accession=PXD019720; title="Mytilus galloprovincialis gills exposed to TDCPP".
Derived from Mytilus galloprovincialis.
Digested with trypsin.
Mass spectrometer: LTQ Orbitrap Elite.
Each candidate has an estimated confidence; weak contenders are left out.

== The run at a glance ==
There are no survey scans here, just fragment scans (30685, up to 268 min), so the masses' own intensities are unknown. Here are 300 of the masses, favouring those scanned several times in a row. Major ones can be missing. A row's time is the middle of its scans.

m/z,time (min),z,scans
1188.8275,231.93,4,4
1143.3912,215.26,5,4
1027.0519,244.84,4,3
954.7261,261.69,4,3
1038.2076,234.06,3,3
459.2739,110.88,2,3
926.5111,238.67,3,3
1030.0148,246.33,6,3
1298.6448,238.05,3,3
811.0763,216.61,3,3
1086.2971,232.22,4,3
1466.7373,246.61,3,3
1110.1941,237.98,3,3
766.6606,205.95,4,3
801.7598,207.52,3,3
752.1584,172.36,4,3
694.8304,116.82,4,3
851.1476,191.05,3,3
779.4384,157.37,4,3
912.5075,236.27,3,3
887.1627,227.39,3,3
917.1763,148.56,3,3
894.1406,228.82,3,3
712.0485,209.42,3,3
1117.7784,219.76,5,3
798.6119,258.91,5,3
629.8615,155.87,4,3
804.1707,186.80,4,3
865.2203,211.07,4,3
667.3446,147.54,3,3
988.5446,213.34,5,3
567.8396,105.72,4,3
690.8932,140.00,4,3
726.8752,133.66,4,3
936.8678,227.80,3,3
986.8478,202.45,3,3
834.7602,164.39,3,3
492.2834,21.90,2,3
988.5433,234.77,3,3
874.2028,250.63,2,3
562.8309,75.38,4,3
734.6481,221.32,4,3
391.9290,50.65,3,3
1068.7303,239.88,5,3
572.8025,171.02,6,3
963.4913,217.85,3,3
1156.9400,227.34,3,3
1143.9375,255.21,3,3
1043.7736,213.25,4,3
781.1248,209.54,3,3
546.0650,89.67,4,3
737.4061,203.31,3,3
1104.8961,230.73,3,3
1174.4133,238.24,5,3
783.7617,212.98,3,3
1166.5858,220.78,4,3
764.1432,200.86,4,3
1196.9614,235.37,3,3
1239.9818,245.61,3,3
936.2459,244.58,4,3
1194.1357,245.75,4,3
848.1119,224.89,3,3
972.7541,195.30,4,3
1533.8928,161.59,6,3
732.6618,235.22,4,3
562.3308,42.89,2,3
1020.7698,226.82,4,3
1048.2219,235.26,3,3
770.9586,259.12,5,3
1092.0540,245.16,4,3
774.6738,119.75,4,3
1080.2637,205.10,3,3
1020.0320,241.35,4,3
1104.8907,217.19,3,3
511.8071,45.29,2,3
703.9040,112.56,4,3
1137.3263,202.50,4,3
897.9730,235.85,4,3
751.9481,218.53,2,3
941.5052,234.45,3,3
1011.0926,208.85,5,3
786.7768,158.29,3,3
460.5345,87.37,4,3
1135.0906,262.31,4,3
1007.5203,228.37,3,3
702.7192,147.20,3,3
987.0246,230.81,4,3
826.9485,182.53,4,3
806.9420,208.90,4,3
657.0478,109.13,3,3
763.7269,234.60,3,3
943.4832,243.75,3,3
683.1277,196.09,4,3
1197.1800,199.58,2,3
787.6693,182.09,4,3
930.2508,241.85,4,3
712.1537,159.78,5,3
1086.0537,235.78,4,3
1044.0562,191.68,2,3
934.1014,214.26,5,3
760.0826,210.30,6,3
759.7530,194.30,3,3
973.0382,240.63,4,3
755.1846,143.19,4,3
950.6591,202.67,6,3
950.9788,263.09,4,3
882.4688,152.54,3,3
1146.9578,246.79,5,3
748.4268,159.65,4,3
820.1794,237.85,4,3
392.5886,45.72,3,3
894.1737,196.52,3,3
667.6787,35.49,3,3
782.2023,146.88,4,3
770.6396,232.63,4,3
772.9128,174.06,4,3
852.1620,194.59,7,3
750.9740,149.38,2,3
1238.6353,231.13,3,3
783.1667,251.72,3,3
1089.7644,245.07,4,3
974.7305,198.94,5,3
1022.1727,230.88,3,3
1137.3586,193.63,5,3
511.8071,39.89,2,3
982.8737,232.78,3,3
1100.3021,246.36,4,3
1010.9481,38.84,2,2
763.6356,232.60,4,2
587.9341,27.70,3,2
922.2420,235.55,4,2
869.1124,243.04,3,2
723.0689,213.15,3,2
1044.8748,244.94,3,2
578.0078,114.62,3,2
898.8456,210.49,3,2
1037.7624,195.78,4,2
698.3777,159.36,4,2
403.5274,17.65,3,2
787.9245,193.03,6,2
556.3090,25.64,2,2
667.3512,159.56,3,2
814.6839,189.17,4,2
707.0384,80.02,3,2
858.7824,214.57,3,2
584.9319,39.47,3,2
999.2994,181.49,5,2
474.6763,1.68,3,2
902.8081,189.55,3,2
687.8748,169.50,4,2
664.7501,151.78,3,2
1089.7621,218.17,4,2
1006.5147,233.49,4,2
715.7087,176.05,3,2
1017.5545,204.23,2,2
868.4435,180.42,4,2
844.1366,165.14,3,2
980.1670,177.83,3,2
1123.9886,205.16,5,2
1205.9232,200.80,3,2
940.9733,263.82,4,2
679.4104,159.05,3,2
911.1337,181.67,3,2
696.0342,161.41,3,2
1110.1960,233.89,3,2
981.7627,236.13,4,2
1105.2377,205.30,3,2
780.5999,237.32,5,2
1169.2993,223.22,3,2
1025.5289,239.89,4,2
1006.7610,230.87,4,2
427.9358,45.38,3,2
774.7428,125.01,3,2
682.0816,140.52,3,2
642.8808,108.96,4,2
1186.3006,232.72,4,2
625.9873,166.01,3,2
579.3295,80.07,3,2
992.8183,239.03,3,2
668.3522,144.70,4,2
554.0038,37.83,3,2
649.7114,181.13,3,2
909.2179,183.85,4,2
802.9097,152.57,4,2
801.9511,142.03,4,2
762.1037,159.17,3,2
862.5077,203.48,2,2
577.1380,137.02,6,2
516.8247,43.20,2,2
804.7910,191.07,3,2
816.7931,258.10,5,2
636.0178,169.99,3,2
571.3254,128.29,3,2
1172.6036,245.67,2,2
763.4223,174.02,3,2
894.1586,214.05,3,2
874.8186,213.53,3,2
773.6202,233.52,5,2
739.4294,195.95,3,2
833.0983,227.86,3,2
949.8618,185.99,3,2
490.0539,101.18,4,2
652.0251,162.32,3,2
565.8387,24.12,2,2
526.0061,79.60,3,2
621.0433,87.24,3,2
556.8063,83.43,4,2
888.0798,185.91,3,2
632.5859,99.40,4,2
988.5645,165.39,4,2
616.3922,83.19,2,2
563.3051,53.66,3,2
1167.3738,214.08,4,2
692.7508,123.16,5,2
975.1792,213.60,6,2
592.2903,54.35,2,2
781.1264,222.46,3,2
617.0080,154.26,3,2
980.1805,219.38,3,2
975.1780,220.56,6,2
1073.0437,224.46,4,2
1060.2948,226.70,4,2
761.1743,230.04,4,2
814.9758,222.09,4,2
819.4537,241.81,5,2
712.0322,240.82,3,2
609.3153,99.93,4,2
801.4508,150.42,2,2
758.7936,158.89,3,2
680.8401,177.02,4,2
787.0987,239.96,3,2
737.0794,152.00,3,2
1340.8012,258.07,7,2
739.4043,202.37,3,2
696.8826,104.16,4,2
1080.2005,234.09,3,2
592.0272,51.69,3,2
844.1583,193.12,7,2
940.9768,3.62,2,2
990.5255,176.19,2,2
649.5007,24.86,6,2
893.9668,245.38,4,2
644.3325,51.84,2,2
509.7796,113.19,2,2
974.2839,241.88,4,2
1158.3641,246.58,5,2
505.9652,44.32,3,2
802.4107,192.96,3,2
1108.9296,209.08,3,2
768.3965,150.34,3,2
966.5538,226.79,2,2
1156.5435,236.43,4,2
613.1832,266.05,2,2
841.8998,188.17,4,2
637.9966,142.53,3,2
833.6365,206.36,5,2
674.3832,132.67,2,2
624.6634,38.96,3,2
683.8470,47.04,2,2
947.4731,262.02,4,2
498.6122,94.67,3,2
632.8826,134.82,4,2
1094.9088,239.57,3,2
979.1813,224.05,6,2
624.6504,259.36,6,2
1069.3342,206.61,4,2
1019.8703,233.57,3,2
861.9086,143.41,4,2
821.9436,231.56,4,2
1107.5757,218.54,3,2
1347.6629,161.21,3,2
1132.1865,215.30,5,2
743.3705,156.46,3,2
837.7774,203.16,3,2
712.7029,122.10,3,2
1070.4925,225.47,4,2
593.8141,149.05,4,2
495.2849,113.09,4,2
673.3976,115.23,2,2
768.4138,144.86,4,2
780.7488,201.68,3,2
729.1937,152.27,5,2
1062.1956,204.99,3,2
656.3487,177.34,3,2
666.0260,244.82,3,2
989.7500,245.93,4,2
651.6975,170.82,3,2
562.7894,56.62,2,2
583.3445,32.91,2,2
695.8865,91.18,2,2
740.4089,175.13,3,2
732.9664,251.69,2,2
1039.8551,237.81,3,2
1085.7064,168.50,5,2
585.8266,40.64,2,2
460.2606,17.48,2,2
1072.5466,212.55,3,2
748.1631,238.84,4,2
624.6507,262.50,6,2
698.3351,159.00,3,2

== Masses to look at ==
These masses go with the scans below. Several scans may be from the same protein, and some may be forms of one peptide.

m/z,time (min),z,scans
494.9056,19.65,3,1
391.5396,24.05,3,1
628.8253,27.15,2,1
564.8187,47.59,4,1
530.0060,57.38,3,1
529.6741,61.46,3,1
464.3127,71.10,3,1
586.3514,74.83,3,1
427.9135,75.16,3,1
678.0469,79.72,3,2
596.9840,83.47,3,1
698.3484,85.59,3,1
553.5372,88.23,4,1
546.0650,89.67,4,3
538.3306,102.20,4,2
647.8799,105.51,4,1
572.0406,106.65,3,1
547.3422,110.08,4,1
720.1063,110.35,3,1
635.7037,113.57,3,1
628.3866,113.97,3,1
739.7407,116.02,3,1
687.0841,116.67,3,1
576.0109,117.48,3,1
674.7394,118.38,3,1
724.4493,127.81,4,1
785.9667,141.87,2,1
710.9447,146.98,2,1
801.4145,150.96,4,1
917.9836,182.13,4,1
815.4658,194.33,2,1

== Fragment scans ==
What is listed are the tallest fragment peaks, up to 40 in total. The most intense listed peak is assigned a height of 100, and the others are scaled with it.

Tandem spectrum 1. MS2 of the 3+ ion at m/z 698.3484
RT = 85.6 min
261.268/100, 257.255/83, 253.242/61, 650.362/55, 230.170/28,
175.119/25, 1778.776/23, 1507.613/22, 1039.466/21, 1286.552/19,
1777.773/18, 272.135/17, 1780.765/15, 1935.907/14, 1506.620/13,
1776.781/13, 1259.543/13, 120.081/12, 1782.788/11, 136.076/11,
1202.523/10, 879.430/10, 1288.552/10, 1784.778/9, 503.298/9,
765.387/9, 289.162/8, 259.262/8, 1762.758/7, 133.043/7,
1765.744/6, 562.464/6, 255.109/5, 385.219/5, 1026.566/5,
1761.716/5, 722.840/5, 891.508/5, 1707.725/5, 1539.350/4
What each peak is: 175.119 -> y1 +R | 289.162 -> y2 +N | 503.298 -> y4 +TI | 650.362 -> y5 +F | 765.387 -> y6 +D | 879.430 -> y7 +N | 1039.466 -> y8 +C[+57.0215] | 1202.523 -> y9 +Y | 1259.543 -> y10 +G | 1506.620 -> y12 +SC[+57.0215] | 891.508 -> b4 | 272.135 -> y2-NH3 | 385.219 -> y3-NH3 | 120.081 -> imm F | 133.043 -> imm C(cam) | 136.076 -> imm Y | 230.170 -> intact tag | 1507.613 -> y12+i
Proposed sequence: [+229.1629]-K[+229.1629]SC[+57.0215]GYC[+57.0215]NDFTINR (confidence 99%)
Protein: Metalloendopeptidase (MGAL_10B038792, A0A8B6CNH6)

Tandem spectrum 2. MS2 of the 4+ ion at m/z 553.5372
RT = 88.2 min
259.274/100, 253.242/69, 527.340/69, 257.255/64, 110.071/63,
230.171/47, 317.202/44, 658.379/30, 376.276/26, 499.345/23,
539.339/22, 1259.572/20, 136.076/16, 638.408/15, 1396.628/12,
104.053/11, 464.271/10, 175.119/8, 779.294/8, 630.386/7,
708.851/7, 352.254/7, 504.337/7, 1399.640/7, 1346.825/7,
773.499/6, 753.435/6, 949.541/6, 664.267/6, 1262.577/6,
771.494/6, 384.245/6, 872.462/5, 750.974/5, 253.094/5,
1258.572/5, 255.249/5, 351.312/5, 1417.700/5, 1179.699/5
What each peak is: 376.276 -> y1 +K[+229.1629] | 539.339 -> y2 +Y | 638.408 -> y3 +V | 753.435 -> y4 +D | 708.851 -> y9²⁺ | 317.202 -> b1 +[+229.1629]-S | 527.340 -> b3 +PL | 658.379 -> b4 +M | 499.345 -> a3 | 630.386 -> a4 | 253.094 -> internal HD | 104.053 -> imm M | 110.071 -> imm H | 136.076 -> imm Y | 230.171 -> intact tag
Proposed sequence: [+229.1629]-SPLMHDYNRDDVYK[+229.1629] (confidence 99%)
Protein: CARD domain-containing protein (MGAL_10B048292, A0A8B6CSE0)

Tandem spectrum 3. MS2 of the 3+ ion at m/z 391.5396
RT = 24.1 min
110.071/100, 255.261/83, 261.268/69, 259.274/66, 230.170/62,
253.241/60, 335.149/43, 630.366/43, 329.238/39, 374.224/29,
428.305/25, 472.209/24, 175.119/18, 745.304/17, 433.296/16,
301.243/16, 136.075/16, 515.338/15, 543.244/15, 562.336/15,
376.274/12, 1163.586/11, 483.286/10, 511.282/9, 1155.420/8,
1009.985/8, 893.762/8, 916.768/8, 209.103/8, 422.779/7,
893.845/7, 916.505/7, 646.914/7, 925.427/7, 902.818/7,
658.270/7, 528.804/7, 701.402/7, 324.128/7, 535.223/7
What each peak is: 175.119 -> y1 +R | 335.149 -> y2 +C[+57.0215] | 472.209 -> y3 +H | 543.244 -> y4 +A | 658.270 -> y5 +D | 745.304 -> y6 +S | 329.238 -> b1 +[+229.1629]-V | 428.305 -> b2 +V | 515.338 -> b3 +S | 630.366 -> b4 +D | 701.402 -> b5 +A | 301.243 -> a1 | 324.128 -> internal DAH | 110.071 -> imm H | 230.170 -> intact tag
Proposed sequence: [+229.1629]-VVSDAHC[+57.0215]R (confidence 99%)
Protein: PH domain-containing protein (MGAL_10B042254, A0A8B6H4G5)

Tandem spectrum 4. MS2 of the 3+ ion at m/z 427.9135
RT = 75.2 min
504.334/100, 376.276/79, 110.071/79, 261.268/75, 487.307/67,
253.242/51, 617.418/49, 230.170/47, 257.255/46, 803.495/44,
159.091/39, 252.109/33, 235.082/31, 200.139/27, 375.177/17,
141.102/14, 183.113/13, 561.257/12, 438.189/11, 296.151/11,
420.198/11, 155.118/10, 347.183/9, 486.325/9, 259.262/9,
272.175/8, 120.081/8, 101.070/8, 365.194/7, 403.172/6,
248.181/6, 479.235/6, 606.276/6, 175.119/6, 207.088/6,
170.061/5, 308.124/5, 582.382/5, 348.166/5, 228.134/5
What each peak is: 376.276 -> y1 +K[+229.1629] | 504.334 -> y2 +Q | 617.418 -> y3 +I | 803.495 -> y4 +W | 228.134 -> b2 +NL | 479.235 -> b4 +NH | 486.325 -> y2-H2O | 487.307 -> y2-NH3 | 200.139 -> a2 | 252.109 -> internal NH | 365.194 -> internal LNH | 438.189 -> internal NHW | 101.070 -> imm Q | 110.071 -> imm H | 159.091 -> imm W | 230.170 -> intact tag
Proposed sequence: NLNHWIQK[+229.1629] (confidence 99%)
Protein: Chitin-binding type-4 domain-containing protein (MGAL_10B028315, A0A8B6DL47)

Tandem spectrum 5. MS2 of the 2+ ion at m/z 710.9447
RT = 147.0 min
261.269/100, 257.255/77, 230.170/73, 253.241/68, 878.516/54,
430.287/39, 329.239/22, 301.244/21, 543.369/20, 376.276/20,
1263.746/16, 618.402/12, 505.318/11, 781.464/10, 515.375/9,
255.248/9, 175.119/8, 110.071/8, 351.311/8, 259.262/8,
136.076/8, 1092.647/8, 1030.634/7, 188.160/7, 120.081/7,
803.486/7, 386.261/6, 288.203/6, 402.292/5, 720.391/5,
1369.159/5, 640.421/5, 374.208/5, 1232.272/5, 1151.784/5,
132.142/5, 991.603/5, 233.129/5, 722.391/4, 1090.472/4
What each peak is: 376.276 -> y1 +K[+229.1629] | 505.318 -> y2 +E | 618.402 -> y3 +L | 781.464 -> y4 +Y | 878.516 -> y5 +P | 991.603 -> y6 +L | 1092.647 -> y7 +T | 329.239 -> b1 +[+229.1629]-V | 430.287 -> b2 +T | 543.369 -> b3 +L | 640.421 -> b4 +P | 803.486 -> b5 +Y | 301.244 -> a1 | 402.292 -> a2 | 515.375 -> a3 | 374.208 -> internal LPY | 136.076 -> imm Y | 230.170 -> intact tag
Proposed sequence: [+229.1629]-VTLPYLEK[+229.1629] (confidence 99%)
Protein: m7GpppX diphosphatase (MGAL_10B072786, A0A8B6EXJ9)

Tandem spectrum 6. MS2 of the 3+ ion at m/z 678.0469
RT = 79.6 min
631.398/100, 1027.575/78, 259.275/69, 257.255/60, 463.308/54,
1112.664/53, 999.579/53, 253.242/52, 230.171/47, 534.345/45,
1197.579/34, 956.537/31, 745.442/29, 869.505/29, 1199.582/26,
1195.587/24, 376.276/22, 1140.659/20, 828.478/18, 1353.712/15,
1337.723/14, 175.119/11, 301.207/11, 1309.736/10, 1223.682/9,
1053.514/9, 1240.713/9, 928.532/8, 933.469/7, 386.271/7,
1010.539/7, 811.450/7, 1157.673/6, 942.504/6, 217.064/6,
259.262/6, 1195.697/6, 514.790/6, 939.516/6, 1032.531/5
What each peak is: 376.276 -> y1 +K[+229.1629] | 463.308 -> y2 +S | 534.345 -> y3 +A | 631.398 -> y4 +P | 745.442 -> y5 +N | 386.271 -> b1 +[+229.1629]-R | 869.505 -> b6 | 956.537 -> b7 +S | 1027.575 -> b8 +A | 1140.659 -> b9 +I | 828.478 -> y6-CH4SO | 939.516 -> b7-NH3 | 1010.539 -> b8-NH3 | 999.579 -> a8 | 1112.664 -> a9 | 230.171 -> intact tag
Proposed sequence: [+229.1629]-RPISADSAIM[+15.9949]NPASK[+229.1629] (confidence 99%)
Protein: Clathrin heavy chain (MGAL_10B026917, A0A8B6GYC9)

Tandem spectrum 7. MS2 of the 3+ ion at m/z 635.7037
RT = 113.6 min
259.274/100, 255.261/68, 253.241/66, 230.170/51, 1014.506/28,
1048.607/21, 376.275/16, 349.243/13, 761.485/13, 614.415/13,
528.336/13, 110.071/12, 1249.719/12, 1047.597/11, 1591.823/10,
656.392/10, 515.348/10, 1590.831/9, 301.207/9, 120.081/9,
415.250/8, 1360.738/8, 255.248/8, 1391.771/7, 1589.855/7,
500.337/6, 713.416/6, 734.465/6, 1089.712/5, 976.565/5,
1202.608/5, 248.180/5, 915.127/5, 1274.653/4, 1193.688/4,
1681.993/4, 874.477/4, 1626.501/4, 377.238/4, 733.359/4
What each peak is: 376.275 -> y1 +K[+229.1629] | 1249.719 -> y9 | 301.207 -> b1 +[+229.1629]-A | 415.250 -> b2 +N | 528.336 -> b3 +L | 656.392 -> b4 +Q | 713.416 -> b5 +G | 1014.506 -> b8 +GED | 1274.653 -> b10 +LF | 515.348 -> y2-NH3 | 614.415 -> y3-NH3 | 761.485 -> y4-NH3 | 1360.738 -> y10-NH3 | 500.337 -> a3 | 120.081 -> imm F | 230.170 -> intact tag
Proposed sequence: [+229.1629]-ANLQGGEDLFVRK[+229.1629] (confidence 99%)
Protein: Clathrin heavy chain (MGAL_10B026917, A0A8B6GYC9)

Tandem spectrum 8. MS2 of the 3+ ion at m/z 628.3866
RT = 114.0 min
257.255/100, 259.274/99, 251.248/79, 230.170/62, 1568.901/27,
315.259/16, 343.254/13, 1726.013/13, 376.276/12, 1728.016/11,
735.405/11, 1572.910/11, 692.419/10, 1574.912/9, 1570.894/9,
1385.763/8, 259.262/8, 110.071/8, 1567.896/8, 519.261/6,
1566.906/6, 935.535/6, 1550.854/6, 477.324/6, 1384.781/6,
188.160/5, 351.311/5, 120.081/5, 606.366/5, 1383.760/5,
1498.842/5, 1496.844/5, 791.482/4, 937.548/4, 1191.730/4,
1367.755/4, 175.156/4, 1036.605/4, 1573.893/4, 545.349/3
What each peak is: 376.276 -> y1 +K[+229.1629] | 477.324 -> y2 +T | 606.366 -> y3 +E | 735.405 -> y4 +E | 1191.730 -> y6 +VK[+229.1629] | 343.254 -> b1 +[+229.1629]-I | 545.349 -> b3 +TT | 692.419 -> b4 +F | 791.482 -> b5 +V | 315.259 -> a1 | 120.081 -> imm F | 230.170 -> intact tag
Proposed sequence: [+229.1629]-ITTFVK[+229.1629]EETK[+229.1629] (confidence 90%)
Protein: D-dopachrome decarboxylase (A0A410GSX6)

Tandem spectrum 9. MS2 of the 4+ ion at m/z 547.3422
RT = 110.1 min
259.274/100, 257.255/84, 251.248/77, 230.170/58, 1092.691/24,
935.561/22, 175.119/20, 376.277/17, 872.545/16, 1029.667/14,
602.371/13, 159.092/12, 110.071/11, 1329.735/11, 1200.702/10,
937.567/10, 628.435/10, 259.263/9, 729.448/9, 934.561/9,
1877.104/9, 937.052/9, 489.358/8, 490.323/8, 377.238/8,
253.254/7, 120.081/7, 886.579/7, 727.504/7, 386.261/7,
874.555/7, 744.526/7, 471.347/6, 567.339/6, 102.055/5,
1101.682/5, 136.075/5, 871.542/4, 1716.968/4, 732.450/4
What each peak is: 175.119 -> y1 +R | 744.526 -> y4 +VK[+229.1629]L | 1101.682 -> y7 +DEI | 886.579 -> b4 | 1200.702 -> b7 +AQD | 1329.735 -> b8 +E | 628.435 -> y3-NH3 | 727.504 -> y4-NH3 | 729.448 -> precursor³⁺ | 102.055 -> imm E | 230.170 -> intact tag
Proposed sequence: [+229.1629]-K[+229.1629]LADAQDEIVK[+229.1629]LR (confidence 90%)
Protein: a variant or close relative of Mitochondria-eating protein (MGAL_10B062351, A0A8B6E8G2)

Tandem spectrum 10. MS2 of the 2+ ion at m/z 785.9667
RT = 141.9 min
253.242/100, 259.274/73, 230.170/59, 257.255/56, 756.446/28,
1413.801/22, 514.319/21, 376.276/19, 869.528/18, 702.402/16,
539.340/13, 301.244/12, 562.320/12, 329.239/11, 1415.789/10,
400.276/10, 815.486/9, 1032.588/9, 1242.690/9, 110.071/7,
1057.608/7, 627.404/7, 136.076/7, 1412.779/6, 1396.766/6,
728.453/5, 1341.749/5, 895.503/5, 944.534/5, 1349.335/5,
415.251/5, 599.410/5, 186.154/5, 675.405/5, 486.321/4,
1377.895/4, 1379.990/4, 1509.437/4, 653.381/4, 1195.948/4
What each peak is: 376.276 -> y1 +K[+229.1629] | 539.340 -> y2 +Y | 702.402 -> y3 +Y | 815.486 -> y4 +L | 944.534 -> y5 +E | 1057.608 -> y6 +I | 1242.690 -> y8 +AN | 329.239 -> b1 +[+229.1629]-V | 400.276 -> b2 +A | 514.319 -> b3 +N | 627.404 -> b4 +I | 756.446 -> b5 +E | 869.528 -> b6 +L | 1032.588 -> b7 +Y | 301.244 -> a1 | 486.321 -> a3 | 599.410 -> a4 | 728.453 -> a5 | 136.076 -> imm Y | 230.170 -> intact tag
Proposed sequence: [+229.1629]-VANIELYYK[+229.1629] (confidence 99%)
Protein: Clathrin heavy chain (MGAL_10B026917, A0A8B6GYC9)

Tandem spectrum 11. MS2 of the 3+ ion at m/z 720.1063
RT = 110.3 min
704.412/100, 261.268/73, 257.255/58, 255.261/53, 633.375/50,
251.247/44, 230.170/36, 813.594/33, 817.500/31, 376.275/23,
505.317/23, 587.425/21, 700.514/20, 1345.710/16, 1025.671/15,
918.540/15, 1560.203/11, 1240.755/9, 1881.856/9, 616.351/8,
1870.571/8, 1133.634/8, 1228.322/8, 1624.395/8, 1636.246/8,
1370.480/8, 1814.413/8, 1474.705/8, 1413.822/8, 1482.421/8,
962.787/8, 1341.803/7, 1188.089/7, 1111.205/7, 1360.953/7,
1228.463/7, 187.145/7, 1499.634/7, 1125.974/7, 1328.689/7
What each peak is: 376.275 -> y1 +K[+229.1629] | 505.317 -> y2 +E | 633.375 -> y3 +Q | 704.412 -> y4 +A | 817.500 -> y5 +I | 918.540 -> y6 +T | 1133.634 -> y8 +TN | 1345.710 -> y10 +PD | 587.425 -> b1 +[+229.1629]-K[+229.1629] | 700.514 -> b2 +I | 813.594 -> b3 +L | 1025.671 -> b5 +PD | 1240.755 -> b7 +TN | 1341.803 -> b8 +T | 616.351 -> y3-NH3 | 1328.689 -> y10-NH3 | 230.170 -> intact tag
Proposed sequence: [+229.1629]-K[+229.1629]ILPDTNTIAQEK[+229.1629] (confidence 99%)
Protein: Thymosin beta (MGAL_10B004180, A0A8B6DGK5)

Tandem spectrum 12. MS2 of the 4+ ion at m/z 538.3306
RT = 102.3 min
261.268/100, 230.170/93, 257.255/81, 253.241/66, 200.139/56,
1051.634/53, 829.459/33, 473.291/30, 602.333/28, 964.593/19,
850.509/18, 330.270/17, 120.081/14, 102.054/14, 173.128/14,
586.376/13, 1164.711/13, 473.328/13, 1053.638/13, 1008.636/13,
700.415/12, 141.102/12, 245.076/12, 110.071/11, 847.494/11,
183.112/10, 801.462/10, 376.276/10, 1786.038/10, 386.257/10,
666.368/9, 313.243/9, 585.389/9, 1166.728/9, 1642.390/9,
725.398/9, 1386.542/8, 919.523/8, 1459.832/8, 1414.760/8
What each peak is: 376.276 -> y1 +K[+229.1629] | 1008.636 -> y5 | 585.389 -> b3 +NLK[+229.1629] | 700.415 -> b4 +D | 829.459 -> b5 +E | 200.139 -> a2 | 801.462 -> a5 | 102.054 -> imm E | 230.170 -> intact tag
Proposed sequence: NLK[+229.1629]DELSLSSTK[+229.1629]K[+229.1629] (confidence 85%)
Protein: Mitochondria-eating protein (MGAL_10B062351, A0A8B6E8G2)

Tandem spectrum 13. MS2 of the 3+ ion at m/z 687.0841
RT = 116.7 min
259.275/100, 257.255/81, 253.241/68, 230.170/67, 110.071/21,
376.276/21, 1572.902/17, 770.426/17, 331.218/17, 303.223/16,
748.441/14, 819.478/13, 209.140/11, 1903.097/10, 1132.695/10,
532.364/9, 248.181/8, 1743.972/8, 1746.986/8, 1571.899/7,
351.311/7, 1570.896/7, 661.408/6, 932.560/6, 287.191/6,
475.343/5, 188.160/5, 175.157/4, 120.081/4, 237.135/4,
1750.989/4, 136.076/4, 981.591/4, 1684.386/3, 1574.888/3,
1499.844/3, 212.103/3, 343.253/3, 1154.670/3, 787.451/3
What each peak is: 376.276 -> y1 +K[+229.1629] | 475.343 -> y2 +V | 532.364 -> y3 +G | 661.408 -> y4 +E | 748.441 -> y5 +S | 819.478 -> y6 +A | 932.560 -> y7 +L | 331.218 -> b1 +[+229.1629]-T | 770.426 -> b5 | 303.223 -> a1 | 230.170 -> intact tag
Proposed sequence: [+229.1629]-TPNLDK[+229.1629]LASEGVK[+229.1629] (confidence 99%)
Protein: Arylsulfatase B (MGAL_10B003048, A0A8B6HDV2)

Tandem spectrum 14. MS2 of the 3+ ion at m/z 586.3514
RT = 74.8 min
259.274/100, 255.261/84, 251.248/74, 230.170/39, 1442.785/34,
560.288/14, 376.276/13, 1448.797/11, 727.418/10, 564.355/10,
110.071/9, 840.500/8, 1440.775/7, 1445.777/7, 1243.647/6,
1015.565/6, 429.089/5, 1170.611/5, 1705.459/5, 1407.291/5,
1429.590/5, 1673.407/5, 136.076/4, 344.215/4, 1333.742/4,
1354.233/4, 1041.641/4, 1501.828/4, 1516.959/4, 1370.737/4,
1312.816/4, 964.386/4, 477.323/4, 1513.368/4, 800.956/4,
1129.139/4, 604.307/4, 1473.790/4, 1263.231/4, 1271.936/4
What each peak is: 376.276 -> y1 +K[+229.1629] | 477.323 -> y2 +T | 564.355 -> y3 +S | 727.418 -> y4 +Y | 840.500 -> y5 +L | 344.215 -> b1 +[+229.1629]-N | 560.288 -> b3 +TD | 136.076 -> imm Y | 230.170 -> intact tag
Proposed sequence: [+229.1629]-NTDK[+229.1629]LYSTK[+229.1629] (confidence 90%)
Protein: Protein pitchfork (MGAL_10B003005, A0A8B6C3X9)

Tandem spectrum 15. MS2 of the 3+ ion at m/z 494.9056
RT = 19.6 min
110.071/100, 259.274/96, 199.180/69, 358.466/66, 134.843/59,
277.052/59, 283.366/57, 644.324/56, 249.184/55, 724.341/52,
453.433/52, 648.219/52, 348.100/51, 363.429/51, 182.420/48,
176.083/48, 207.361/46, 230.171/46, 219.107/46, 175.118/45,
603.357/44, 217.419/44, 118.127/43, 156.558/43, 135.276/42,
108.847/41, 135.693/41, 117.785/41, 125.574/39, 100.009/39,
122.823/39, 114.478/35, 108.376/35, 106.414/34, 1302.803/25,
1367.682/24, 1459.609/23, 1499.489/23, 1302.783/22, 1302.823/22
What each peak is: no assignments
Proposed sequence: none found

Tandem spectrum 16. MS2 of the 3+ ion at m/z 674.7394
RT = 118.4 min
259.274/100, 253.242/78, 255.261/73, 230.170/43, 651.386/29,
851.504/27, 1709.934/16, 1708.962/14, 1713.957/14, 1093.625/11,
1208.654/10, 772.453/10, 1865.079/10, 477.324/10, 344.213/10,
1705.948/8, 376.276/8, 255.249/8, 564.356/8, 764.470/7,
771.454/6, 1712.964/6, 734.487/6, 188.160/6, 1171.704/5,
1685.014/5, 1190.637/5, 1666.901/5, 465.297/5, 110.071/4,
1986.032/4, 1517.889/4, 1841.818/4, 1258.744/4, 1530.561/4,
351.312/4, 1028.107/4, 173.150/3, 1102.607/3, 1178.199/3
What each peak is: 376.276 -> y1 +K[+229.1629] | 477.324 -> y2 +T | 564.356 -> y3 +S | 651.386 -> y4 +S | 764.470 -> y5 +L | 851.504 -> y6 +S | 1093.625 -> y8 +EL | 1208.654 -> y9 +D | 344.213 -> b1 +[+229.1629]-N | 465.297 -> b4²⁺ +LK[+229.1629]D | 1171.704 -> b6 +EL | 1258.744 -> b7 +S | 1190.637 -> y9-H2O | 230.170 -> intact tag
Proposed sequence: [+229.1629]-NLK[+229.1629]DELSLSSTK[+229.1629] (confidence 99%)
Protein: Mitochondria-eating protein (MGAL_10B062351, A0A8B6E8G2)

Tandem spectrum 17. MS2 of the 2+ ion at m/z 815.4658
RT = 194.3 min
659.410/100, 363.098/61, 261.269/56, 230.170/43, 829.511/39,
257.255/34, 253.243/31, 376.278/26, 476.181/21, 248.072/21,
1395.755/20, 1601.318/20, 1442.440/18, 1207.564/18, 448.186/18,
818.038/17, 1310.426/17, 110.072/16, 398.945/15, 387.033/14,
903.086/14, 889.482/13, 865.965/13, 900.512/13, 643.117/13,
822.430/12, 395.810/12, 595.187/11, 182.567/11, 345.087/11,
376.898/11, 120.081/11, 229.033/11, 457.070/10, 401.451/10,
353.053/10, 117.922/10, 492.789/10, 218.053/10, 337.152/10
What each peak is: 376.278 -> y1 +K[+229.1629] | 659.410 -> y3 +PW | 829.511 -> y5 +GL | 248.072 -> b2 +C[+57.0215]S | 363.098 -> b3 +D | 476.181 -> b4 +L | 345.087 -> b3-H2O | 448.186 -> a4 | 230.170 -> intact tag
Proposed sequence: C[+57.0215]SDLIVLGLPWK[+229.1629] (confidence 99%)
Protein: TAR DNA-binding protein 43 (MGAL_10B069397, A0A8B6E5C5)

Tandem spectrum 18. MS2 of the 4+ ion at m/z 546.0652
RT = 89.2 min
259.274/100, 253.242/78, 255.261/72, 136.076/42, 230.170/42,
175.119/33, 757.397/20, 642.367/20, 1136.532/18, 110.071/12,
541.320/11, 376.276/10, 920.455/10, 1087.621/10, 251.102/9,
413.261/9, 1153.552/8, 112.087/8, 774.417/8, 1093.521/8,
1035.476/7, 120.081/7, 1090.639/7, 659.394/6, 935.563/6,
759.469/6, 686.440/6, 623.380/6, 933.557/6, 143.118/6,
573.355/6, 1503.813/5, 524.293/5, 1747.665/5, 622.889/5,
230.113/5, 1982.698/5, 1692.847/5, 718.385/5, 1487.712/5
What each peak is: 175.119 -> y1 +R | 659.394 -> y5 | 774.417 -> y6 +D | 1153.552 -> y9 +TDY | 622.889 -> b8²⁺ | 413.261 -> y3-NH3 | 541.320 -> y4-NH3 | 642.367 -> y5-NH3 | 757.397 -> y6-NH3 | 920.455 -> y7-NH3 | 1035.476 -> y8-NH3 | 1136.532 -> y9-NH3 | 112.087 -> imm R-NH3 | 136.076 -> imm Y | 230.170 -> intact tag
Proposed sequence: [+229.1629]-SK[+229.1629]AGLLTDYDTQVRR (confidence 90%)
Protein: Mitochondria-eating protein (MGAL_10B062351, A0A8B6E8G2)

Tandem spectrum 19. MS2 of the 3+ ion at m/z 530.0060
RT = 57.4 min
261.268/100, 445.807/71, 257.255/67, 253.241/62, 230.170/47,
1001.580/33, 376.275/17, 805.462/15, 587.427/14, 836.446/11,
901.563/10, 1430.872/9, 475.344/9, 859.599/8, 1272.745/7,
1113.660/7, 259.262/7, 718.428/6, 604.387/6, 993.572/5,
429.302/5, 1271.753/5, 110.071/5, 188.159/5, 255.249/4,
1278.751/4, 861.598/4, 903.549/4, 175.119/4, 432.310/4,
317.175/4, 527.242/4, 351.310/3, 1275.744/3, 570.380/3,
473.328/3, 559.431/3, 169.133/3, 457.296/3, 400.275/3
What each peak is: 376.275 -> y1 +K[+229.1629] | 475.344 -> y2 +V | 604.387 -> y3 +E | 718.428 -> y4 +N | 805.462 -> y5 +S | 1001.580 -> y7 +PV | 587.427 -> b1 +[+229.1629]-K[+229.1629] | 1113.660 -> b6 | 559.431 -> a1 | 230.170 -> intact tag
Proposed sequence: [+229.1629]-K[+229.1629]PVSNEVK[+229.1629] (confidence 99%)
Protein: Uncharacterized protein (MGAL_10B038214, A0A8B6CNY4)

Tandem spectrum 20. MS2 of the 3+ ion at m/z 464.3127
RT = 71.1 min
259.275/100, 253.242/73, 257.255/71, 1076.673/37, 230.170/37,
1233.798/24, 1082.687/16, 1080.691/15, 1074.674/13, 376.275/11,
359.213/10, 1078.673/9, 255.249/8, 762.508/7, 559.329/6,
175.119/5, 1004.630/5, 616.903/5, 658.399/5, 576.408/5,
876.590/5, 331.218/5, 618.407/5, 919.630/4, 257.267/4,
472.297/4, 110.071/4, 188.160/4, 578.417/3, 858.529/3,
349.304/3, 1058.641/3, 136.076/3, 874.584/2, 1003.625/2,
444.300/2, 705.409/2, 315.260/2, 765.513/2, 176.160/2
What each peak is: no assignments
Proposed sequence: unidentified

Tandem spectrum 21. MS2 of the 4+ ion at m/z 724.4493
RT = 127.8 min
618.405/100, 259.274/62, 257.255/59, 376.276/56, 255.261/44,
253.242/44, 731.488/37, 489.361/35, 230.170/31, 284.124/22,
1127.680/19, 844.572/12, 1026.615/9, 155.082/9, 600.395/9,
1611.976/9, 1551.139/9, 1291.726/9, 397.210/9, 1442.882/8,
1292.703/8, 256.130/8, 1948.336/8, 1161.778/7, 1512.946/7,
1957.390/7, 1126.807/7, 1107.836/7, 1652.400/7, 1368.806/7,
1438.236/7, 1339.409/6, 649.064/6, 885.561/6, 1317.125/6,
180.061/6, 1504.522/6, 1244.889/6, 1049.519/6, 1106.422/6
What each peak is: 376.276 -> y1 +K[+229.1629] | 489.361 -> y2 +I | 618.405 -> y3 +E | 731.488 -> y4 +I | 844.572 -> y5 +L | 1127.680 -> y8 +PGE | 600.395 -> y3-H2O | 256.130 -> internal SPA | 284.124 -> internal PGE | 397.210 -> internal PGEL | 230.170 -> intact tag
Proposed sequence: [+229.1629]-VK[+229.1629]VTK[+229.1629]PDGSPAPGELIEIK[+229.1629] (confidence 90%)
Protein: Uncharacterized protein (MGAL_10B067178, A0A8B6BNE8)

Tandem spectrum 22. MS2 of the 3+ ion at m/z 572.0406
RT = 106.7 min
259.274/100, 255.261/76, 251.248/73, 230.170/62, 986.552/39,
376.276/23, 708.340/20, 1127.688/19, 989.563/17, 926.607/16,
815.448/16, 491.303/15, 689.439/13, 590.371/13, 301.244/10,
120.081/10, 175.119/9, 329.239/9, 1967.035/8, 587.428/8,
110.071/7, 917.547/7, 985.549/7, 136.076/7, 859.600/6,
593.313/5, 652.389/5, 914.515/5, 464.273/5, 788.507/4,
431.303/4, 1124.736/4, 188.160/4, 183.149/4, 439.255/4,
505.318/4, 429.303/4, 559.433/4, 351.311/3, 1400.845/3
What each peak is: 376.276 -> y1 +K[+229.1629] | 491.303 -> y2 +D | 590.371 -> y3 +V | 689.439 -> y4 +V | 788.507 -> y5 +V | 917.547 -> y6 +E | 1127.688 -> y8 +PI | 587.428 -> b1 +[+229.1629]-K[+229.1629] | 926.607 -> b4 +PIE | 1124.736 -> b6 +VV | 559.433 -> a1 | 230.170 -> intact tag
Proposed sequence: [+229.1629]-K[+229.1629]PIEVVVDK[+229.1629] (confidence 99%)
Protein: Nostrin (MGAL_10B053738, A0A8B6CCN8)

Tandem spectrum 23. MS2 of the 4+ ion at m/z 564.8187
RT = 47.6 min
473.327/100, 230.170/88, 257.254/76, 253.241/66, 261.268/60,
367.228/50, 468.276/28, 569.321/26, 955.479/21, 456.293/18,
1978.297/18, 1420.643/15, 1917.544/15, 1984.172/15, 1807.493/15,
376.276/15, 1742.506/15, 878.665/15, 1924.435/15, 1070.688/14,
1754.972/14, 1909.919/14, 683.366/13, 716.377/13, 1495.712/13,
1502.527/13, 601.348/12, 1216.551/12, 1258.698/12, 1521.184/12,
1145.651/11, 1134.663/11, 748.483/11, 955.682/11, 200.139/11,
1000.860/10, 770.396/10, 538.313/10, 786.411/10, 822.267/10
What each peak is: 376.276 -> y1 +K[+229.1629] | 473.327 -> y2 +P | 367.228 -> b1 +[+229.1629]-H | 468.276 -> b2 +T | 569.321 -> b3 +T | 683.366 -> b4 +N | 770.396 -> b5 +S | 955.479 -> b7 +AN | 601.348 -> internal ENK[+229.1629] | 716.377 -> internal DENK[+229.1629] | 230.170 -> intact tag
Proposed sequence: [+229.1629]-HTTNSANLDENK[+229.1629]PK[+229.1629] (confidence 99%)
Protein: Mitochondria-eating protein (MGAL_10B062351, A0A8B6E8G2)

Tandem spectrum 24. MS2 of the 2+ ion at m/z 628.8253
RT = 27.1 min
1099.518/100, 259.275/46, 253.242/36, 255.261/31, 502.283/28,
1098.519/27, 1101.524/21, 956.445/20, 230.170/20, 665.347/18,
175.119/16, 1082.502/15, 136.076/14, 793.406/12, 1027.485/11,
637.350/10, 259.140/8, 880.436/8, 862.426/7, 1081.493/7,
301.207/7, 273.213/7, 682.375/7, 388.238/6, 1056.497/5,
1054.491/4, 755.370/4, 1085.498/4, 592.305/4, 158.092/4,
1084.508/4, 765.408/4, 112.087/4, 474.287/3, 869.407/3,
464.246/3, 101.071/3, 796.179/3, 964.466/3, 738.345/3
What each peak is: 175.119 -> y1 +R | 464.246 -> y4 +STT | 592.305 -> y5 +Q | 755.370 -> y6 +Y | 869.407 -> y7 +N | 956.445 -> y8 +S | 301.207 -> b1 +[+229.1629]-A | 388.238 -> b2 +S | 502.283 -> b3 +N | 665.347 -> b4 +Y | 793.406 -> b5 +Q | 880.436 -> b6 +S | 158.092 -> y1-NH3 | 259.140 -> y2-NH3 | 738.345 -> y6-NH3 | 862.426 -> b6-H2O | 964.466 -> b7-NH3 | 273.213 -> a1 | 474.287 -> a3 | 637.350 -> a4 | 765.408 -> a5 | 101.071 -> imm Q | 112.087 -> imm R-NH3 | 136.076 -> imm Y | 230.170 -> intact tag
Proposed sequence: [+229.1629]-ASNYQSTTR (confidence 99%)
Protein: CFA20 domain-containing protein (MGAL_10B003809, A0A8B6G720)

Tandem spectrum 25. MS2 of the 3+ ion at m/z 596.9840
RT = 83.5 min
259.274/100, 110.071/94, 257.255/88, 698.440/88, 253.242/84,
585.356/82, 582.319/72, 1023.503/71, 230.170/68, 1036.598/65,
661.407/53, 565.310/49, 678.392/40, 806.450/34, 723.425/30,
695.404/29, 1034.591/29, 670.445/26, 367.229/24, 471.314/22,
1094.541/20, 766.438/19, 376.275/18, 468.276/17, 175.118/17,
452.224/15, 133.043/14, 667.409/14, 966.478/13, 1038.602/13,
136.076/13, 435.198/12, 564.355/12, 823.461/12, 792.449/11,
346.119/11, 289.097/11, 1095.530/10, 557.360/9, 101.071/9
What each peak is: 175.118 -> y1 +R | 452.224 -> y3 +NY | 565.310 -> y4 +I | 678.392 -> y5 +I | 806.450 -> y6 +Q | 966.478 -> y7 +C[+57.0215] | 1023.503 -> y8 +G | 1094.541 -> y9 +A | 367.229 -> b1 +[+229.1629]-H | 468.276 -> b2 +T | 582.319 -> b3 +N | 695.404 -> b4 +L | 766.438 -> b5 +A | 823.461 -> b6 +G | 435.198 -> y3-NH3 | 667.409 -> a4 | 289.097 -> internal AGC[+57.0215] | 346.119 -> internal GC[+57.0215]Q | 101.071 -> imm Q | 110.071 -> imm H | 133.043 -> imm C(cam) | 136.076 -> imm Y | 230.170 -> intact tag
Proposed sequence: [+229.1629]-HTNLAGC[+57.0215]QIINYR (confidence 99%)
Protein: Clathrin heavy chain (MGAL_10B026917, A0A8B6GYC9)
Looks chimeric with: [+229.1629]-AIGNIHYQPSTK[+229.1629], charge 3, m/z 596.35; its peaks: 376.275 -> y1 | 471.314 -> b3 | 564.355 -> y3 | 585.356 -> b4 | 661.407 -> y4 | 698.440 -> b5

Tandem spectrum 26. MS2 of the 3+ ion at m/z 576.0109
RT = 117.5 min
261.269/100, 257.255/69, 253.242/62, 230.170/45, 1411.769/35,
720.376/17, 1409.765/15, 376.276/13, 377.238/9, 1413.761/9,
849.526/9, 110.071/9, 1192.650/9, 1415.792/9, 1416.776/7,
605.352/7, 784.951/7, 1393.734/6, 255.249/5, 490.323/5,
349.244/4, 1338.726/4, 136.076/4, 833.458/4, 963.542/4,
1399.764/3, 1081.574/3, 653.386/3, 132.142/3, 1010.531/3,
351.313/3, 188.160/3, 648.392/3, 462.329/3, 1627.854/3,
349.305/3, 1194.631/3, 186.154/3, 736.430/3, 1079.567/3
What each peak is: 376.276 -> y1 +K[+229.1629] | 377.238 -> b1 +[+229.1629]-F | 490.323 -> b2 +I | 605.352 -> b3 +D | 720.376 -> b4 +D | 833.458 -> b5 +L | 349.244 -> a1 | 462.329 -> a2 | 230.170 -> intact tag
Proposed sequence: [+229.1629]-FIDDLC[+57.0215]K[+229.1629]K[+229.1629] (confidence 90%)
Protein: Lysyl-tRNA synthetase, class II (MGAL_10B014535, A0A8B6DHK3)

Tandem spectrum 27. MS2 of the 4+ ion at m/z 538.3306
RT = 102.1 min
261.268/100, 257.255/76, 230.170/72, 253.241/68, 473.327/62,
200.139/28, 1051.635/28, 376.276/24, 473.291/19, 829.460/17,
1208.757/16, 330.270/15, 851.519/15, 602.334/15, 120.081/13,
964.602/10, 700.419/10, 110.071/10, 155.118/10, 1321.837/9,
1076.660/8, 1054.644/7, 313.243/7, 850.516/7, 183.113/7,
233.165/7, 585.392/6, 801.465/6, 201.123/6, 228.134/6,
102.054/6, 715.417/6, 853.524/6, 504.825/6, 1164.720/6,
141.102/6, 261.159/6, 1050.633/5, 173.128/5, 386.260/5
Same precursor as scan 12 and at about the same time. Recurring here: that scan's b3, b4, b5 and y1.
What each peak is: 376.276 -> y1 +K[+229.1629] | 504.825 -> y5²⁺ | 1208.757 -> y7 +SL | 1321.837 -> y8 +L | 228.134 -> b2 +NL | 585.392 -> b3 +K[+229.1629] | 700.419 -> b4 +D | 829.460 -> b5 +E | 200.139 -> a2 | 801.465 -> a5 | 102.054 -> imm E | 230.170 -> intact tag
Proposed sequence: NLK[+229.1629]DELSLSSTK[+229.1629]K[+229.1629] (confidence 99%)
Protein: Mitochondria-eating protein (MGAL_10B062351, A0A8B6E8G2)

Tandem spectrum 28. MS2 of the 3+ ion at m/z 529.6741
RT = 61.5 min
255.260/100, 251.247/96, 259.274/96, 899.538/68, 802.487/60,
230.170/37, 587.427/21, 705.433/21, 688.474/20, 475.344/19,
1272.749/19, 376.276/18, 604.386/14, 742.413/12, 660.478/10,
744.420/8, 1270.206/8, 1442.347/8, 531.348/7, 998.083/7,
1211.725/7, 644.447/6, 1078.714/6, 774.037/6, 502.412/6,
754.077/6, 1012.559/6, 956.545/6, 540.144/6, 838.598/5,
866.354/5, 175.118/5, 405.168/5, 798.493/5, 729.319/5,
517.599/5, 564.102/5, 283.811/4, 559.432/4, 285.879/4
What each peak is: 376.276 -> y1 +K[+229.1629] | 475.344 -> y2 +V | 604.386 -> y3 +E | 705.433 -> y4 +T | 802.487 -> y5 +P | 899.538 -> y6 +P | 587.427 -> b1 +[+229.1629]-K[+229.1629] | 688.474 -> b2 +T | 559.432 -> a1 | 660.478 -> a2 | 230.170 -> intact tag
Proposed sequence: [+229.1629]-K[+229.1629]TPPTEVK[+229.1629] (confidence 99%)
Protein: Uncharacterized protein (MGAL_10B018108, A0A8B6ES13)

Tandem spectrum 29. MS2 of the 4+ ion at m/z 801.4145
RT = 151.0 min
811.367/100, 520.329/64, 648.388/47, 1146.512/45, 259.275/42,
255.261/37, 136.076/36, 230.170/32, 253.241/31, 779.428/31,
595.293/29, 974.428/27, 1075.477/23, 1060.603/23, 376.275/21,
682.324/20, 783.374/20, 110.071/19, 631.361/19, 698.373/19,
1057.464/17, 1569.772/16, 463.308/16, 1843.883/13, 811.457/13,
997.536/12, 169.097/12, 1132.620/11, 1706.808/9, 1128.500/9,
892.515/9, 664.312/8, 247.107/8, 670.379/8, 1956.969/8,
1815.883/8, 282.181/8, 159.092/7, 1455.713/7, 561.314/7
What each peak is: 376.275 -> y1 +K[+229.1629] | 463.308 -> y2 +S | 520.329 -> y3 +G | 648.388 -> y4 +Q | 779.428 -> y5 +M | 892.515 -> y6 +L | 1060.603 -> y8 +PA | 595.293 -> b3 +[+229.1629]-SYD | 682.324 -> b4 +S | 811.367 -> b5 +E | 974.428 -> b6 +Y | 1075.477 -> b7 +T | 1146.512 -> b8 +A | 1455.713 -> b11 +PLV | 1569.772 -> b12 +N | 1706.808 -> b13 +H | 1843.883 -> b14 +H | 1956.969 -> b15 +I | 631.361 -> y4-NH3 | 664.312 -> b4-H2O | 1057.464 -> b7-H2O | 1128.500 -> b8-H2O | 783.374 -> a5 | 1815.883 -> a14 | 169.097 -> internal AP | 282.181 -> internal APL | 561.314 -> internal PLVNH | 698.373 -> internal PLVNHH | 110.071 -> imm H | 136.076 -> imm Y | 159.092 -> imm W | 230.170 -> intact tag
Proposed sequence: [+229.1629]-SYDSEYTAPLVNHHIWPALMQGSK[+229.1629] (confidence 99%)
Protein: Mitochondria-eating protein (MGAL_10B062351, A0A8B6E8G2)

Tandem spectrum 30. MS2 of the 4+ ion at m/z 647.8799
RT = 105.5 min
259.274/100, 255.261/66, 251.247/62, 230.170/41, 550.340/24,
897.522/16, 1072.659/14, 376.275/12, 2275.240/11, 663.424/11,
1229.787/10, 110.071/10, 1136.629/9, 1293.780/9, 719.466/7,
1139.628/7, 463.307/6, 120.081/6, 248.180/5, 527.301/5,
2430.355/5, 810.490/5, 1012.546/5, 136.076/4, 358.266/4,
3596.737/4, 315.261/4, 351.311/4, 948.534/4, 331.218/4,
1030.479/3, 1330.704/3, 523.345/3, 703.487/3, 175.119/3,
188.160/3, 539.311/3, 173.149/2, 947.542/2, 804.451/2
What each peak is: 376.275 -> y1 +K[+229.1629] | 463.307 -> y2 +S | 550.340 -> y3 +S | 663.424 -> y4 +L | 810.490 -> y5 +F | 897.522 -> y6 +S | 1012.546 -> y7 +D | 331.218 -> b1 +[+229.1629]-T | 358.266 -> y1-H2O | 120.081 -> imm F | 230.170 -> intact tag
Proposed sequence: [+229.1629]-TSTIK[+229.1629]DK[+229.1629]DDSFLSSK[+229.1629] (confidence 99%)
Protein: Mitochondria-eating protein (MGAL_10B062351, A0A8B6E8G2)

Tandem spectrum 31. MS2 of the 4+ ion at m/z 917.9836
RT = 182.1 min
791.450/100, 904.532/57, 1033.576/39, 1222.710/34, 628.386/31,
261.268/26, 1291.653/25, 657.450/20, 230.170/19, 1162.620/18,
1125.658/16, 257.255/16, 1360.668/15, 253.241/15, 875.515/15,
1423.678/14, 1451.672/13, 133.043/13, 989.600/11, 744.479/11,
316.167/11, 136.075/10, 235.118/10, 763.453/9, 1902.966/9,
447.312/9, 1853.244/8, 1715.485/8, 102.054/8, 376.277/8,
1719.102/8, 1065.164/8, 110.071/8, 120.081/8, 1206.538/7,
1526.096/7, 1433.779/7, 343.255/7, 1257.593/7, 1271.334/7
What each peak is: 376.277 -> y1 +K[+229.1629] | 447.312 -> y2 +A | 657.450 -> y4 +PL | 744.479 -> y5 +S | 875.515 -> y6 +M | 1125.658 -> y8 +HI | 1222.710 -> y9 +P | 343.255 -> b1 +[+229.1629]-L | 628.386 -> b4 +VGE | 791.450 -> b5 +Y | 904.532 -> b6 +I | 1033.576 -> b7 +E | 1162.620 -> b8 +E | 1291.653 -> b9 +E | 1451.672 -> b10 +C[+57.0215] | 763.453 -> a5 | 235.118 -> internal HP | 316.167 -> internal PAF | 102.054 -> imm E | 110.071 -> imm H | 120.081 -> imm F | 133.043 -> imm C(cam) | 136.075 -> imm Y | 230.170 -> intact tag
Proposed sequence: [+229.1629]-LVGEYIEEEC[+57.0215]ISPAFITEHPHIMSPLAK[+229.1629] (confidence 99%)
Protein: Lysyl-tRNA synthetase, class II (MGAL_10B014535, A0A8B6DHK3)

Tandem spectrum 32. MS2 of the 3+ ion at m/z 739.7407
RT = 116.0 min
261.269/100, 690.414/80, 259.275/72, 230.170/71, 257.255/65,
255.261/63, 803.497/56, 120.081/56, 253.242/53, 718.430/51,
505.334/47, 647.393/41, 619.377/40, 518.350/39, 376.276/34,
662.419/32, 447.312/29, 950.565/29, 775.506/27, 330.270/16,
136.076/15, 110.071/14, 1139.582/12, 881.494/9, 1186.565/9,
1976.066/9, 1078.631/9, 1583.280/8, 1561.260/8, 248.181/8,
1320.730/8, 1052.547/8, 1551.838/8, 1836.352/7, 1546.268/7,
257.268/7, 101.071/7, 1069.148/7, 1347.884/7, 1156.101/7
What each peak is: 376.276 -> y1 +K[+229.1629] | 447.312 -> y2 +A | 518.350 -> y3 +A | 647.393 -> y4 +E | 718.430 -> y5 +A | 881.494 -> y6 +Y | 1139.582 -> y9 +SGN | 505.334 -> b2 +K[+229.1629]F | 619.377 -> b3 +N | 690.414 -> b4 +A | 803.497 -> b5 +L | 950.565 -> b6 +F | 1078.631 -> b7 +Q | 330.270 -> a1 | 662.419 -> a4 | 775.506 -> a5 | 101.071 -> imm Q | 120.081 -> imm F | 136.076 -> imm Y | 230.170 -> intact tag
Proposed sequence: K[+229.1629]FNALFQSGNYAEAAK[+229.1629] (confidence 99%)
Protein: Clathrin heavy chain (MGAL_10B026917, A0A8B6GYC9)

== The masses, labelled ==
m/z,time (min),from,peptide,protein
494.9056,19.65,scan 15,not assigned,-
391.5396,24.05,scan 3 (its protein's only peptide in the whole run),[+229.1629]-VVSDAHC[+57.0215]R,PH domain-containing protein (A0A8B6H4G5) (rests on one peptide)
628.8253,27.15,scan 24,[+229.1629]-ASNYQSTTR,CFA20 domain-containing protein (A0A8B6G720)
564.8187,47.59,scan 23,[+229.1629]-HTTNSANLDENK[+229.1629]PK[+229.1629],Mitochondria-eating protein (A0A8B6E8G2)
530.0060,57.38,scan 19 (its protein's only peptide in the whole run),[+229.1629]-K[+229.1629]PVSNEVK[+229.1629],Uncharacterized protein (A0A8B6CNY4) (rests on one peptide)
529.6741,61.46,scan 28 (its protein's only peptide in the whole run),[+229.1629]-K[+229.1629]TPPTEVK[+229.1629],Uncharacterized protein (A0A8B6ES13) (rests on one peptide)
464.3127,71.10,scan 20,not assigned,-
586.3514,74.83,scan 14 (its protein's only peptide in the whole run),[+229.1629]-NTDK[+229.1629]LYSTK[+229.1629],Protein pitchfork (A0A8B6C3X9) (rests on one peptide)
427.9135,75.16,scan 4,NLNHWIQK[+229.1629],Chitin-binding type-4 domain-containing protein (A0A8B6DL47)
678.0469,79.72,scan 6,[+229.1629]-RPISADSAIM[+15.9949]NPASK[+229.1629],Clathrin heavy chain (A0A8B6GYC9)
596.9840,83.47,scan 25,[+229.1629]-HTNLAGC[+57.0215]QIINYR,Clathrin heavy chain (A0A8B6GYC9)
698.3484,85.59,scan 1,[+229.1629]-K[+229.1629]SC[+57.0215]GYC[+57.0215]NDFTINR,Metalloendopeptidase (A0A8B6CNH6)
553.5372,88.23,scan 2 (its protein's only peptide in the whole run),[+229.1629]-SPLMHDYNRDDVYK[+229.1629],CARD domain-containing protein (A0A8B6CSE0) (rests on one peptide)
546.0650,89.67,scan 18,[+229.1629]-SK[+229.1629]AGLLTDYDTQVRR,Mitochondria-eating protein (A0A8B6E8G2)
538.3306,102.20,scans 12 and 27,NLK[+229.1629]DELSLSSTK[+229.1629]K[+229.1629],Mitochondria-eating protein (A0A8B6E8G2)
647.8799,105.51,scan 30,[+229.1629]-TSTIK[+229.1629]DK[+229.1629]DDSFLSSK[+229.1629],Mitochondria-eating protein (A0A8B6E8G2)
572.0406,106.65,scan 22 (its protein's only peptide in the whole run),[+229.1629]-K[+229.1629]PIEVVVDK[+229.1629],Nostrin (A0A8B6CCN8) (rests on one peptide)
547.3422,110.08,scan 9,[+229.1629]-K[+229.1629]LADAQDEIVK[+229.1629]LR,a variant or close relative of Mitochondria-eating protein (A0A8B6E8G2)
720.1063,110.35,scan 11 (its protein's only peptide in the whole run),[+229.1629]-K[+229.1629]ILPDTNTIAQEK[+229.1629],Thymosin beta (A0A8B6DGK5) (rests on one peptide)
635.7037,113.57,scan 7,[+229.1629]-ANLQGGEDLFVRK[+229.1629],Clathrin heavy chain (A0A8B6GYC9)
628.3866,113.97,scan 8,[+229.1629]-ITTFVK[+229.1629]EETK[+229.1629],D-dopachrome decarboxylase (A0A410GSX6)
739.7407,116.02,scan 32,K[+229.1629]FNALFQSGNYAEAAK[+229.1629],Clathrin heavy chain (A0A8B6GYC9)
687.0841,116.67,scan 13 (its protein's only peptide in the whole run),[+229.1629]-TPNLDK[+229.1629]LASEGVK[+229.1629],Arylsulfatase B (A0A8B6HDV2) (rests on one peptide)
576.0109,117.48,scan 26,[+229.1629]-FIDDLC[+57.0215]K[+229.1629]K[+229.1629],"Lysyl-tRNA synthetase, class II (A0A8B6DHK3)"
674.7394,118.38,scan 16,[+229.1629]-NLK[+229.1629]DELSLSSTK[+229.1629],Mitochondria-eating protein (A0A8B6E8G2)
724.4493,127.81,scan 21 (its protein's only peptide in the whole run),[+229.1629]-VK[+229.1629]VTK[+229.1629]PDGSPAPGELIEIK[+229.1629],Uncharacterized protein (A0A8B6BNE8) (rests on one peptide)
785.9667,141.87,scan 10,[+229.1629]-VANIELYYK[+229.1629],Clathrin heavy chain (A0A8B6GYC9)
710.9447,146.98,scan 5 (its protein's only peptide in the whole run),[+229.1629]-VTLPYLEK[+229.1629],m7GpppX diphosphatase (A0A8B6EXJ9) (rests on one peptide)
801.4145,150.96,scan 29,[+229.1629]-SYDSEYTAPLVNHHIWPALMQGSK[+229.1629],Mitochondria-eating protein (A0A8B6E8G2)
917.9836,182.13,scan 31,[+229.1629]-LVGEYIEEEC[+57.0215]ISPAFITEHPHIMSPLAK[+229.1629],"Lysyl-tRNA synthetase, class II (A0A8B6DHK3)"
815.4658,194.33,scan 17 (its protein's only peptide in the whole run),C[+57.0215]SDLIVLGLPWK[+229.1629],TAR DNA-binding protein 43 (A0A8B6E5C5) (rests on one peptide)

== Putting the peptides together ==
- Scans 6, 7, 10, 25 and 32: 5 peptides of Clathrin heavy chain (MGAL_10B026917, A0A8B6GYC9). These scans cover residues 64-78, 145-157, 361-388 and 1404-1412 of its 1681 residues.
- Scans 9, 12, 16, 18, 23, 27, 29 and 30: 7 peptides of Mitochondria-eating protein (MGAL_10B062351, A0A8B6E8G2) or of its close relatives.
- Scans 26 and 31: 2 peptides of Lysyl-tRNA synthetase, class II (MGAL_10B014535, A0A8B6DHK3). These scans cover residues 150-157 and 175-202 of its 245 residues.